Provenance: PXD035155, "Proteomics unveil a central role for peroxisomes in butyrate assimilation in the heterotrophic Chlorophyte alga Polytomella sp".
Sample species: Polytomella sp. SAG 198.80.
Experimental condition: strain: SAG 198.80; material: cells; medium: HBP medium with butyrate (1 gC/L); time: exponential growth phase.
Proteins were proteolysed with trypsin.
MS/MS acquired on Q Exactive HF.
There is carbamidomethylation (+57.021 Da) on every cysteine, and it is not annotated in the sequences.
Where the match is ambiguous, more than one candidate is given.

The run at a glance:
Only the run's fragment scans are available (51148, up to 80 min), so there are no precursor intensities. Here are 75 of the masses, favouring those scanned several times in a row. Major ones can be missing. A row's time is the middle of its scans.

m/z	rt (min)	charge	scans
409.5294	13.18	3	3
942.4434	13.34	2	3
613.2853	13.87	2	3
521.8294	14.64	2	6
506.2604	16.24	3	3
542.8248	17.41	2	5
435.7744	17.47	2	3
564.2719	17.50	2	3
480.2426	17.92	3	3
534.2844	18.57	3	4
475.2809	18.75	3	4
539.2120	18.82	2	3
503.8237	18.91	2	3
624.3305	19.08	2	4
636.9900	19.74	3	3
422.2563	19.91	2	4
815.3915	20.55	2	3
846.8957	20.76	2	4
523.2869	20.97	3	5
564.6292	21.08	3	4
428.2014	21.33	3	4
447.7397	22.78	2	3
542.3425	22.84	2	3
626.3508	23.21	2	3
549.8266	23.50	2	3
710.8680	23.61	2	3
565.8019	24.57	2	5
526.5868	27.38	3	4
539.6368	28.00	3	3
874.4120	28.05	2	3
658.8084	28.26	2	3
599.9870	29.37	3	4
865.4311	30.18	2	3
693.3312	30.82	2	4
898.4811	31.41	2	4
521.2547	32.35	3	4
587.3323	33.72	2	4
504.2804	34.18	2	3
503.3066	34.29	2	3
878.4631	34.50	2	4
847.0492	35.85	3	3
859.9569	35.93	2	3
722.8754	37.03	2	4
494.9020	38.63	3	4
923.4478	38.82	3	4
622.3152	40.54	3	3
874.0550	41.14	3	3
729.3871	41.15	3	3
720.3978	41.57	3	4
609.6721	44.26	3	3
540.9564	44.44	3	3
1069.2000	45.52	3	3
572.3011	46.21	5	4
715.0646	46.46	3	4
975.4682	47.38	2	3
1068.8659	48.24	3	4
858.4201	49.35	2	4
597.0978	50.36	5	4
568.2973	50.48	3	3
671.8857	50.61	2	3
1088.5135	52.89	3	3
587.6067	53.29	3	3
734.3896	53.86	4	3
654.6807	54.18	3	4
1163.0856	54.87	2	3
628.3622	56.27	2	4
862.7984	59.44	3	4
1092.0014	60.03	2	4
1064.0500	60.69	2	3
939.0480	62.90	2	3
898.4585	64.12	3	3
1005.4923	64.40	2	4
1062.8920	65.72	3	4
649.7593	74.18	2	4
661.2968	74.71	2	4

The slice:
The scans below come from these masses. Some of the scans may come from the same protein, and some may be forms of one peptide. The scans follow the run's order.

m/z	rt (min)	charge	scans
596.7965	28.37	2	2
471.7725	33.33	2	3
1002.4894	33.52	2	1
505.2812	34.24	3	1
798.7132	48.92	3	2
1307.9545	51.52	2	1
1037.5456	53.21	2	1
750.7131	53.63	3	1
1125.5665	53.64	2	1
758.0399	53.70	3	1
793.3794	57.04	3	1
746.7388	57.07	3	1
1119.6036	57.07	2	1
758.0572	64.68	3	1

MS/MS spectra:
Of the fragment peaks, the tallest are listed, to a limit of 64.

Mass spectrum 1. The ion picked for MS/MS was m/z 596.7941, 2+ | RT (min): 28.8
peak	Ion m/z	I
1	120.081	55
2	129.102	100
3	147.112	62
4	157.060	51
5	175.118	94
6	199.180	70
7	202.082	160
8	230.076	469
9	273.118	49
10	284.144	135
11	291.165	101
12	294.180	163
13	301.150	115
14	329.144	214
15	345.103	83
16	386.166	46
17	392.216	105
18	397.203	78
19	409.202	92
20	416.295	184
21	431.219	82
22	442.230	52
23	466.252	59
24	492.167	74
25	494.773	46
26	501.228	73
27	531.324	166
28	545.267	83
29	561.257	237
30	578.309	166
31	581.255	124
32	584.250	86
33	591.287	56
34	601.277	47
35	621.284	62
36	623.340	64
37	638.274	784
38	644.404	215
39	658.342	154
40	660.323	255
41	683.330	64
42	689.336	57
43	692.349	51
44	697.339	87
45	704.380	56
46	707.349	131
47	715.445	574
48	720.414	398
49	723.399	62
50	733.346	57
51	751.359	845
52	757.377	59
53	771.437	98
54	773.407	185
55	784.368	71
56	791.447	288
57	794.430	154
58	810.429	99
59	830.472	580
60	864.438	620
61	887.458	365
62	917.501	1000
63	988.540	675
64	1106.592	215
Putative IDs:
1. NN(deam)VIIGGDDFK | toss-up, 60%
2. N(deam)NVIIGGDDFK | toss-up, 40%
What each peak is (best match): 751.359 y7, 638.274 y6, 864.438 y8, 230.076 b2, 329.144 b3, 294.180 y2, 202.082 a2, 581.255 y5, 301.150 a3, 129.102 y1-H2O, 409.202 y3, 345.103 int. GGDD, 147.112 y1, 733.346 y7-H2O, 120.081 immonium F, 442.230 b4

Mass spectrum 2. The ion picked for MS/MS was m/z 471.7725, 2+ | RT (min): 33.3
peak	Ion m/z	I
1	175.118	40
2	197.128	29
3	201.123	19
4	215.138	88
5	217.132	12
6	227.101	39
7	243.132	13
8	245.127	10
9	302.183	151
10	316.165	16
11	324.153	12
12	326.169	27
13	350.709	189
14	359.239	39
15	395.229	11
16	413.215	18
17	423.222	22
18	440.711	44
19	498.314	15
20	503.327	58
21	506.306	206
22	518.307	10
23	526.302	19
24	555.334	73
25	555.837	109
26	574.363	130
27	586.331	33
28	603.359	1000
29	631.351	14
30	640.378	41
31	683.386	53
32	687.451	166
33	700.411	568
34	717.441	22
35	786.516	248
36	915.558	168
Putative IDs: not identified

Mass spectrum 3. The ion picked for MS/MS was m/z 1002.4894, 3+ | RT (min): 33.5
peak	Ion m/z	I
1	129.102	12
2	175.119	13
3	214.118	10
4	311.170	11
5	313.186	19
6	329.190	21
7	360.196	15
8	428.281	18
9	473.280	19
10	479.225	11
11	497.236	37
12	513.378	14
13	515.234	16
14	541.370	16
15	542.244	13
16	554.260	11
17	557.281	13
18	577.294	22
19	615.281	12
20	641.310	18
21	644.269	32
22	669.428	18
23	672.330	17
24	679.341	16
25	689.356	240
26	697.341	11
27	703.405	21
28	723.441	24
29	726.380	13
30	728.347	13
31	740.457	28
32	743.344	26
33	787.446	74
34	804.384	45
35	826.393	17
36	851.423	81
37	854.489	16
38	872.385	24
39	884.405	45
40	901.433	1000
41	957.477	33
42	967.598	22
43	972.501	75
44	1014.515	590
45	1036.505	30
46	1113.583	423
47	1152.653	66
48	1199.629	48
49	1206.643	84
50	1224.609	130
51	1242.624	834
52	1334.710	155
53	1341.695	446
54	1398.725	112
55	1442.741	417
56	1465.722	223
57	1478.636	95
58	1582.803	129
Putative IDs: no peptide assigned

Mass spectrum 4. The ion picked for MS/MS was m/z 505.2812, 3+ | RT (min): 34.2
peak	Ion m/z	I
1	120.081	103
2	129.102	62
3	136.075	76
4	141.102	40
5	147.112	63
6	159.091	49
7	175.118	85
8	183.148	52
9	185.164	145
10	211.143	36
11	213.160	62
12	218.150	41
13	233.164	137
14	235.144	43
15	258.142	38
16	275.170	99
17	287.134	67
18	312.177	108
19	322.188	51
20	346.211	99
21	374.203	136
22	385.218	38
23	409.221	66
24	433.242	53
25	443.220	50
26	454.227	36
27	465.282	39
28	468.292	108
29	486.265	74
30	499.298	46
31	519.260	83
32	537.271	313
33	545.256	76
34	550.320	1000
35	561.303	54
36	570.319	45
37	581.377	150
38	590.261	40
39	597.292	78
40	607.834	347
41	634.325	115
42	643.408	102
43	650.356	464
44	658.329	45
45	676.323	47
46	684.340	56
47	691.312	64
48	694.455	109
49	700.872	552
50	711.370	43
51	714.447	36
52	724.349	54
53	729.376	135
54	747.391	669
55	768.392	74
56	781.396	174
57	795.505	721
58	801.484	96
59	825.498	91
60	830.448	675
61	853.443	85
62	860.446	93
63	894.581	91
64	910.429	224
Putative IDs:
1. IWDIRPYAPLNR | near certain, 99%
What each peak is: 550.320 y9++, 830.448 y7, 700.872 y11++, 607.834 y10++, 175.118 y1, 136.075 immonium Y, 159.091 immonium W, 499.298 y4, 385.218 y3-NH3

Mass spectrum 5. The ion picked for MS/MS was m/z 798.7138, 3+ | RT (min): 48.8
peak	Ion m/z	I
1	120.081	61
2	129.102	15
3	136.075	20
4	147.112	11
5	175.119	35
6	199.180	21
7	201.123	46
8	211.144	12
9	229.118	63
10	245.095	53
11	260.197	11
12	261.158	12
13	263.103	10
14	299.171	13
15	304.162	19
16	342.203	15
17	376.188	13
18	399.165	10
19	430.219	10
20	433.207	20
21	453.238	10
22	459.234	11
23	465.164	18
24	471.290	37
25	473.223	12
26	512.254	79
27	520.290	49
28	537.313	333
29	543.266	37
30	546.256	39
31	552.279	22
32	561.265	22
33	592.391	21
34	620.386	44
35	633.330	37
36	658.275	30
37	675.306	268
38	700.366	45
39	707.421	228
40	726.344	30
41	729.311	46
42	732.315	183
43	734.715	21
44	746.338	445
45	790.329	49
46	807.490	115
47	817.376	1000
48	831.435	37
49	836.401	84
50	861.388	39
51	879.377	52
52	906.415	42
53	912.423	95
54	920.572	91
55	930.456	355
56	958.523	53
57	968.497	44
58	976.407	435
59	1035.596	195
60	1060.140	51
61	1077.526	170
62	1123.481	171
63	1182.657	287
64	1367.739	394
Putative IDs:
1. DLLPM(ox)PGIYDADFIAANQEER | very likely, 95%
What each peak is: 817.376 y7, 746.338 y6, 930.456 y8, 675.306 y5, 1077.526 y9, 512.254 int. PM(ox)PGI, 229.118 b2, 120.081 immonium F, 245.095 int. PM(ox), 201.123 a2, 729.311 y6-NH3, 546.256 int. PGIYD, 175.119 y1, 658.275 y5-NH3, 561.265 y4, 433.207 y3, 136.075 immonium Y, 304.162 y2, 465.164 int. YDAD, 342.203 b3, 376.188 int. DFI, 261.158 int. FI, 211.144 int. LP, 263.103 int. DF

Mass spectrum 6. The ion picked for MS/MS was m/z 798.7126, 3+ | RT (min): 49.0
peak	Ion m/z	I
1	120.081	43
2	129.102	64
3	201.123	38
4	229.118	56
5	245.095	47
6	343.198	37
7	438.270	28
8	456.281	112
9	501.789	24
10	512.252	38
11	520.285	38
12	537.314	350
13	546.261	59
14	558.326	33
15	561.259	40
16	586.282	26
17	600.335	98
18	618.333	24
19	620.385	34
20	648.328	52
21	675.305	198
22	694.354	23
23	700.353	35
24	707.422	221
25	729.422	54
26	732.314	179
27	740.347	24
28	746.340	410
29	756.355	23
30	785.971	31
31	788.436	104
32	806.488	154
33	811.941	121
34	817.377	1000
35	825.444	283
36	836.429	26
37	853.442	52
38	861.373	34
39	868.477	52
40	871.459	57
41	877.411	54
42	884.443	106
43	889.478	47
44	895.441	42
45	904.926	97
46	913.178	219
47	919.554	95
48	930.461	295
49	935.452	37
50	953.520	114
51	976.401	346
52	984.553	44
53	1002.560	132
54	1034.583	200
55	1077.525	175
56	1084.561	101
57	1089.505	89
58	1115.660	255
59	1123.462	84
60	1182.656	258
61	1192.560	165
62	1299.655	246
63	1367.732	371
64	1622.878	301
The same precursor as scan 5 and at about the same time. The peaks in common include scan 5's b2, y4, y5, y6, y7, y8 and y9.
Putative IDs:
1. DLLPM(ox)PGIYDADFIAANQEER | near certain, 99%
What each peak is: 817.377 y7, 746.340 y6, 930.461 y8, 675.305 y5, 1077.525 y9, 1192.560 y10, 904.926 y16++, 229.118 b2, 853.442 b8, 120.081 immonium F, 561.259 y4, 201.123 a2, 512.252 int. PM(ox)PGI, 586.282 b5

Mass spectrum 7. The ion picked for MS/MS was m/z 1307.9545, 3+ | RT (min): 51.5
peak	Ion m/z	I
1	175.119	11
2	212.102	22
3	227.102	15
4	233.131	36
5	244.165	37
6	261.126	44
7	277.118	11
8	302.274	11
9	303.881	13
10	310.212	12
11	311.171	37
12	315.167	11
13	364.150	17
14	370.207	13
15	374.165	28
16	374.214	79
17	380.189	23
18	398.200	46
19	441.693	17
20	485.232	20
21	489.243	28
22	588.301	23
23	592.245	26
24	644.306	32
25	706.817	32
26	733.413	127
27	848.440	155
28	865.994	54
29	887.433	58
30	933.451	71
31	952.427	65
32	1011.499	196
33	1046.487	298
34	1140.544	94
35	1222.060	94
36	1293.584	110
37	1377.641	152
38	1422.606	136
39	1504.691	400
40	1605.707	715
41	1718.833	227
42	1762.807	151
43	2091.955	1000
Putative IDs:
1. M(ox)LLDSFEVQSPN(deam)VSYTPEFITSNYEYDTTKIDR picked at isotope +2 | toss-up, 45%
2. M(ox)LLDSFEVQSPNVSYTPEFITSNYEYDTTKIDR picked at isotope +3 | toss-up, 40%
What each peak is (best match): 2091.955 y17, 1605.707 y13, 1504.691 y12, 1046.487 y17++, 1718.833 y14, 1011.499 y8, 848.440 y7, 1377.641 y23++, 733.413 y6, 1222.060 y20++, 1140.544 y9, 374.214 b3, 933.451 y15++, 261.126 b2, 233.131 a2, 489.243 b4, 588.301 int. PEFIT, 364.150 int. SFE, 227.102 int. PE, 310.212 b3-CH4SO, 315.167 int. VQS, 175.119 y1, 277.118 int. FE

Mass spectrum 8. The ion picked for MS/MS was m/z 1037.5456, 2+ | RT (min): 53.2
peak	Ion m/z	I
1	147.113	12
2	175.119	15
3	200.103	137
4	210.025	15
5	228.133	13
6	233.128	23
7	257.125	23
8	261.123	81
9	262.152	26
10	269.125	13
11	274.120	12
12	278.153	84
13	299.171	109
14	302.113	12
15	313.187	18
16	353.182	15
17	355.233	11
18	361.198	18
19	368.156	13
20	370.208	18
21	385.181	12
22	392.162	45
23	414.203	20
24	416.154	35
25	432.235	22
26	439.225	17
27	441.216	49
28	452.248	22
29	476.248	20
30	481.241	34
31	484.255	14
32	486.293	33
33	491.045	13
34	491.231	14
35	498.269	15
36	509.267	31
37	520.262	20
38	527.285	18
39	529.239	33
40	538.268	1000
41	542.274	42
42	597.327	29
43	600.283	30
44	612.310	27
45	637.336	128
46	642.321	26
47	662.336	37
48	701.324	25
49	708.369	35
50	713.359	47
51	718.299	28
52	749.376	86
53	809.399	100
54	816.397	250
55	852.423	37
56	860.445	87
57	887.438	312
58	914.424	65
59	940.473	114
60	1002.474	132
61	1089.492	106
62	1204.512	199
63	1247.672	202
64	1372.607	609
Putative IDs:
1. AQVLDWNLQQQLVPYMK | near certain, 99%
What each peak is: 538.268 y4, 1247.672 y10, 200.103 b2, 637.336 y5, 299.171 b3, 809.399 b7-H2O, 278.153 y2, 261.123 y2-NH3, 441.216 y3, 713.359 b6, 392.162 int. PYM, 542.274 int. WNLQ, 416.154 int. DWN, 529.239 int. LDWN, 509.267 b5-H2O, 257.125 int. QQ, 520.262 y4-H2O, 370.208 int. LQQ, 527.285 b5, 498.269 int. LQQQ, 491.231 int. VPYM, 228.133 int. QV, 147.113 y1, 274.120 int. DW-CO, 385.181 int. QQQ, 302.113 int. DW

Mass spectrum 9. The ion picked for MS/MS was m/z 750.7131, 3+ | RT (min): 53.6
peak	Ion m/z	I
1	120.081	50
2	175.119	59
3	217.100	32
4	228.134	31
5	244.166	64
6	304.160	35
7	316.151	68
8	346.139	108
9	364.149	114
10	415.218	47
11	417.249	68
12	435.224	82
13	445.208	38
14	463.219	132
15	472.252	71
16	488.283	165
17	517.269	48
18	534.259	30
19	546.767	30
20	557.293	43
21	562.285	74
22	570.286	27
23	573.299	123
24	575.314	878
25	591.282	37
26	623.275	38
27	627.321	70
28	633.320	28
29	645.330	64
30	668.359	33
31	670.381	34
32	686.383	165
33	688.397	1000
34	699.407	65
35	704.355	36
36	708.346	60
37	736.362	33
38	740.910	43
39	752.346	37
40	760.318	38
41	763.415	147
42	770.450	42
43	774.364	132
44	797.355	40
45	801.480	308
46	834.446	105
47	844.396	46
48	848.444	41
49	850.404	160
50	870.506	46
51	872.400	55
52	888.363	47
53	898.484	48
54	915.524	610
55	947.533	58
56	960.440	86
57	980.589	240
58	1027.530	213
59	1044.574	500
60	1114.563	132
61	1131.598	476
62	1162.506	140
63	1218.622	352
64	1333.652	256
Putative IDs:
1. FSEVVAGLNDSSENLLSAIER | near certain, 99%
What each peak is: 688.397 y6, 575.314 y5, 915.524 y8, 1044.574 y9, 1131.598 y10, 1218.622 y11, 801.480 y7, 1333.652 y12, 1027.530 y9-NH3, 488.283 y4, 463.219 b4, 1114.563 y10-NH3, 364.149 b3, 346.139 b3-H2O, 435.224 a4, 562.285 b5, 417.249 y3, 316.151 int. SEV, 175.119 y1, 120.081 immonium F, 415.218 int. SEVV, 557.293 y10-H2O++, 445.208 b4-H2O, 304.160 y2, 670.381 y6-H2O, 228.134 int. LN, 633.320 b6

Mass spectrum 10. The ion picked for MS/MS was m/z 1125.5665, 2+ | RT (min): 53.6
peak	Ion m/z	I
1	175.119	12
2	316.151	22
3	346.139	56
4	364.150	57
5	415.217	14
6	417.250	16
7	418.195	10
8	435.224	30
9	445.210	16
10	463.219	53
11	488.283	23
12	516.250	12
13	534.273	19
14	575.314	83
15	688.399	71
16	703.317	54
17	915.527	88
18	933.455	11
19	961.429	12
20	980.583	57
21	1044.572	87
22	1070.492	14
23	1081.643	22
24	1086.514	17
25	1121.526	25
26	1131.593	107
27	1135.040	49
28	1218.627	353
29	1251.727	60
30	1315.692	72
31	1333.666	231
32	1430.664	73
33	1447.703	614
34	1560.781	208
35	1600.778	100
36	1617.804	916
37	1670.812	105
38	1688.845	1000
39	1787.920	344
Same neutral mass as scan 9, in a different charge state and at about the same time. Recurring here: scan 9's y4, y5, y6, y8, y9, y10, y11 and y12.
Putative IDs:
1. FSEVVAGLNDSSENLLSAIER | near certain, 99%
What each peak is: 1688.845 y16, 1617.804 y15, 1447.703 y13, 1218.627 y11, 1787.920 y17, 1333.666 y12, 1560.781 y14, 1131.593 y10, 1670.812 y16-H2O, 1600.778 y15-NH3, 915.527 y8, 1044.572 y9, 575.314 y5, 1430.664 y13-NH3, 688.399 y6, 364.150 b3, 346.139 b3-H2O, 463.219 b4, 435.224 a4, 488.283 y4, 316.151 int. SEV, 417.250 y3, 445.210 b4-H2O, 415.217 int. SEVV, 175.119 y1

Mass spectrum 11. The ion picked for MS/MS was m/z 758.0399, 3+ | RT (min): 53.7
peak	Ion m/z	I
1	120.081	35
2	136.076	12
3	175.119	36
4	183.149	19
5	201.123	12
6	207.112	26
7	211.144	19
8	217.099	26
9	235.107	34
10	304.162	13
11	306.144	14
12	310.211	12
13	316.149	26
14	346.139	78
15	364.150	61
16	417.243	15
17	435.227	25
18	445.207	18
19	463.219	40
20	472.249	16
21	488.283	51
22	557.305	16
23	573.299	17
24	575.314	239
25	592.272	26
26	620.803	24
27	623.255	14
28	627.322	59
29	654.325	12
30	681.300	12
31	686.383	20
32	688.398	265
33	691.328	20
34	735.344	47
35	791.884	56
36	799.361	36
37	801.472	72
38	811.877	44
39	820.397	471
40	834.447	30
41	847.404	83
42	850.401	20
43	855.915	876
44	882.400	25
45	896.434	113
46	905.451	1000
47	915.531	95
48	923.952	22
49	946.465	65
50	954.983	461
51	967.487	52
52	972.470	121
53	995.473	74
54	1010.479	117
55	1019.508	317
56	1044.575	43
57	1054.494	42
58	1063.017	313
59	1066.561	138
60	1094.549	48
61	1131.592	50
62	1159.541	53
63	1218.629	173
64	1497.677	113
Compared with scan 10, this peptide measures about 21.98 Da heavier. Recurring here: scan 10's y3, y4, y5, y6, y8, y9, y10 and y11.
Putative IDs:
1. FSEVVAGLNDSSENLLSAIER with a sodium ion in place of a proton (+21.982 Da); the site is not settled | very likely, 90%
What each peak is: 905.451 y17++, 855.915 y16++, 820.397 y15++, 954.983 y18++, 1019.508 y19++, 1063.017 y20++, 688.398 y6, 575.314 y5, 1218.629 y11, 915.531 y8, 847.404 y16-NH3++, 346.139 b3-H2O, 946.465 y18-NH3++, 364.150 b3, 791.884 y14++, 488.283 y4, 1131.592 y10, 735.344 y13++, 811.877 y15-NH3++, 1044.575 y9, 463.219 b4, 175.119 y1, 120.081 immonium F, 235.107 b2, 316.149 int. SEV, 217.099 b2-H2O, 207.112 a2, 445.207 b4-H2O, 557.305 y5-H2O, 417.243 y3, 304.162 y2, 201.123 int. LS

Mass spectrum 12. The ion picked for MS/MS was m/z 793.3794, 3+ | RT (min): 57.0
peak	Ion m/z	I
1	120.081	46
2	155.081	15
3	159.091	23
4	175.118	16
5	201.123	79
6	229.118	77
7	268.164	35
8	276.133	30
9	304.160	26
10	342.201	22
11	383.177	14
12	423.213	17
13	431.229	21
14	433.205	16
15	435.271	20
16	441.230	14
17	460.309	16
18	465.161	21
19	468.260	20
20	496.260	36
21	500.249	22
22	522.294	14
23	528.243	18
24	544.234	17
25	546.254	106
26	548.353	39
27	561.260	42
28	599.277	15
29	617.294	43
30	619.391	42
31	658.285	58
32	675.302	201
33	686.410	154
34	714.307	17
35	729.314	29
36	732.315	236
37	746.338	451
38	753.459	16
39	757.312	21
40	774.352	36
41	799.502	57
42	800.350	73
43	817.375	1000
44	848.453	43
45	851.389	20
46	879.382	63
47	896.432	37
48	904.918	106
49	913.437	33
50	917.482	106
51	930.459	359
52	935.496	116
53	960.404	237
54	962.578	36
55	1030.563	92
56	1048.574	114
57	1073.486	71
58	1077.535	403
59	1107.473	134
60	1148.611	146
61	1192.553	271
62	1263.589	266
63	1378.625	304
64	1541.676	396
Compared with scan 6, this peptide measures about 16.00 Da lighter. Shared peaks include that scan's y4, y5, y6, y7, y8, y9, y10 and y16++.
Putative IDs:
1. DLLPMPGIYDADFIAANQEER | near certain, 99%
What each peak is: 817.375 y7, 746.338 y6, 1077.535 y9, 1541.676 y13, 930.459 y8, 1378.625 y12, 1192.553 y10, 1263.589 y11, 675.302 y5, 904.918 y16++, 546.254 int. PGIYD, 201.123 a2, 229.118 b2, 800.350 y7-NH3, 120.081 immonium F, 617.294 int. PGIYDA, 561.260 y4, 496.260 int. PMPGI, 268.164 int. PGI, 913.437 y8-NH3, 729.314 y6-NH3, 304.160 y2, 342.201 b3, 431.229 int. PGIY, 465.161 int. YDAD, 544.234 y4-NH3, 433.205 y3, 175.118 y1, 155.081 int. PG

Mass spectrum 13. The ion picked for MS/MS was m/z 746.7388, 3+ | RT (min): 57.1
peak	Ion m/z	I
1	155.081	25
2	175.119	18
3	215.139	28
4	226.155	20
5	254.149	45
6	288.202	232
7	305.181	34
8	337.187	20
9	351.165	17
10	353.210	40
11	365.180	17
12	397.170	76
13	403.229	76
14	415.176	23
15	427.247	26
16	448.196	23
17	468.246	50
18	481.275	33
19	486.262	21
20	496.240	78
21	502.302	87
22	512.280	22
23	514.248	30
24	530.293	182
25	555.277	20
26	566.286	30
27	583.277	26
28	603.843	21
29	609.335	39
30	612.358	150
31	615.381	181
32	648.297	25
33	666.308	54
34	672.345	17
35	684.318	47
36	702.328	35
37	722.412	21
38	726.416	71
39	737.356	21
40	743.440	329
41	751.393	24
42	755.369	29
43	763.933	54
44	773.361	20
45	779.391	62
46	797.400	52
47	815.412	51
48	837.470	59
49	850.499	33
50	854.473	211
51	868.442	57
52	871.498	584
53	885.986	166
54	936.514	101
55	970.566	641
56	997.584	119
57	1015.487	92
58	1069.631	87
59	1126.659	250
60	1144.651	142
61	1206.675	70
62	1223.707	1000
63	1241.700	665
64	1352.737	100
Putative IDs:
1. ELGDVSTLAEPGVVQQLVDLR | near certain, 99%
What each peak is: 1223.707 y11, 970.566 y8, 871.498 y7, 743.440 y6, 1126.659 y10, 288.202 y2, 854.473 y7-NH3, 615.381 y5, 612.358 y11++, 1015.487 b10, 1069.631 y9, 502.302 y4, 496.240 b5-H2O, 397.170 b4-H2O, 403.229 y3, 726.416 y6-NH3, 1206.675 y11-NH3, 868.442 b9-H2O, 797.400 b8-H2O, 815.412 b8, 684.318 b7-H2O, 254.149 int. PGV, 609.335 int. PGVVQQ, 702.328 b7, 481.275 int. PGVVQ, 514.248 b5, 215.139 a2, 583.277 b6-H2O, 427.247 y7-H2O++, 155.081 int. PG, 603.843 y11-NH3++, 175.119 y1

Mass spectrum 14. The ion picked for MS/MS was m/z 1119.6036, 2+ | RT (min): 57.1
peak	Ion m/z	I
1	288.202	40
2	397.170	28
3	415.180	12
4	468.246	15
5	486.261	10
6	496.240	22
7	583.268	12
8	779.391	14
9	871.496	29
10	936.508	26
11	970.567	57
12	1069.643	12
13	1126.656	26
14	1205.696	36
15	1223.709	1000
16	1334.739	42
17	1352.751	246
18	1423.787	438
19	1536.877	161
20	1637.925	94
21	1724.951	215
Same neutral mass as scan 13, in a different charge state and at about the same time. Recurring here: that scan's y2, y7, y8, y9, y10 and y11.
Putative IDs:
1. ELGDVSTLAEPGVVQQLVDLR | near certain, 99%
What each peak is: 1223.709 y11, 1423.787 y13, 1352.751 y12, 1724.951 y16, 1536.877 y14, 1637.925 y15, 970.567 y8, 1334.739 y12-H2O, 288.202 y2, 1205.696 y11-H2O, 871.496 y7, 397.170 b4-H2O, 1126.656 y10, 496.240 b5-H2O, 415.180 b4, 1069.643 y9, 583.268 b6-H2O

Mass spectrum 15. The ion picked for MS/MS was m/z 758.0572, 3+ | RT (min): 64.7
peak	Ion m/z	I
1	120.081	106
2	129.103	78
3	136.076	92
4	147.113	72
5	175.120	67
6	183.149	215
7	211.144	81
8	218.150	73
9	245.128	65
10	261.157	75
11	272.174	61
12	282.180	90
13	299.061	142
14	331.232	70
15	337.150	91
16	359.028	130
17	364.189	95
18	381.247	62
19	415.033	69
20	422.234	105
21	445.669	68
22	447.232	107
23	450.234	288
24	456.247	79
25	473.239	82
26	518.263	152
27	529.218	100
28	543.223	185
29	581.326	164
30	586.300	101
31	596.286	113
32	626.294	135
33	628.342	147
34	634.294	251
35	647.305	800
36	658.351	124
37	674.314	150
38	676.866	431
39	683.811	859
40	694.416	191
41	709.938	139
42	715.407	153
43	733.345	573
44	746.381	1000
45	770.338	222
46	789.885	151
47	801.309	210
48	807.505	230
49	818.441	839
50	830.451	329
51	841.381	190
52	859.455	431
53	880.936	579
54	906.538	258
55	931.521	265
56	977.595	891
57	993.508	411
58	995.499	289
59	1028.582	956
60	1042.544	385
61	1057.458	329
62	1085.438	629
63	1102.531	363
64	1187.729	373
Putative IDs:
1. DGESAFHGFHPIAVLLSYLAK | very likely, 90%
What each peak is: 977.595 y9, 683.811 b13++, 1085.438 b10, 880.936 b17-H2O++, 733.345 b14++, 1187.729 y11, 807.505 y7, 801.309 b8, 694.416 y6, 543.223 b10++, 581.326 y5, 789.885 b15++, 120.081 immonium F, 136.076 immonium Y, 282.180 int. PIA, 129.103 y1-H2O, 218.150 y2, 147.113 y1, 331.232 y3, 381.247 int. PIAV

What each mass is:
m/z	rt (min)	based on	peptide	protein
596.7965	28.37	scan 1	NN(deam)VIIGGDDFK (site uncertain)	inositol-3-phosphate synthase (A0A7S0VHK9)
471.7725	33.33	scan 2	not assigned	-
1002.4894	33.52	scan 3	not assigned	-
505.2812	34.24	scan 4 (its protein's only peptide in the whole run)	IWDIRPYAPLNR	Uncharacterized protein (A0A7S0UV76) (rests on one peptide)
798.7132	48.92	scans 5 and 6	DLLPM(ox)PGIYDADFIAANQEER	inositol-3-phosphate synthase (A0A7S0VHK9)
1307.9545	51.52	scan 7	M(ox)LLDSFEVQSPN(deam)VSYTPEFITSNYEYDTTKIDR picked at isotope +2 (uncertain)	inositol-3-phosphate synthase (A0A7S0VHK9)
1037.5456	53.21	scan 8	AQVLDWNLQQQLVPYMK	inositol-3-phosphate synthase (A0A7S0VHK9)
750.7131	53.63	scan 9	FSEVVAGLNDSSENLLSAIER	inositol-3-phosphate synthase (A0A7S0VHK9)
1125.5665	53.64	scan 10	FSEVVAGLNDSSENLLSAIER	inositol-3-phosphate synthase (A0A7S0VHK9)
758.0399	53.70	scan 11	FSEVVAGLNDSSENLLSAIER and a sodium ion in place of a proton (+21.982 Da), position not fixed by the fragments	inositol-3-phosphate synthase (A0A7S0VHK9)
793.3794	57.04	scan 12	DLLPMPGIYDADFIAANQEER	inositol-3-phosphate synthase (A0A7S0VHK9)
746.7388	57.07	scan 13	ELGDVSTLAEPGVVQQLVDLR	acetate--CoA ligase (A0A7S0USI9)
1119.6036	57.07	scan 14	ELGDVSTLAEPGVVQQLVDLR	acetate--CoA ligase (A0A7S0USI9)
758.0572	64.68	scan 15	DGESAFHGFHPIAVLLSYLAK	inositol-3-phosphate synthase (A0A7S0VHK9)

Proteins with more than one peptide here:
- Scans 1, 5, 6, 7, 8, 9, 10, 11, 12 and 15: 6 peptides of inositol-3-phosphate synthase (PPAR00522_LOCUS19933, A0A7S0VHK9, Polytomella parva). These scans cover residues 1-33, 153-190, 233-253, 295-305 and 445-465 of its 508 residues.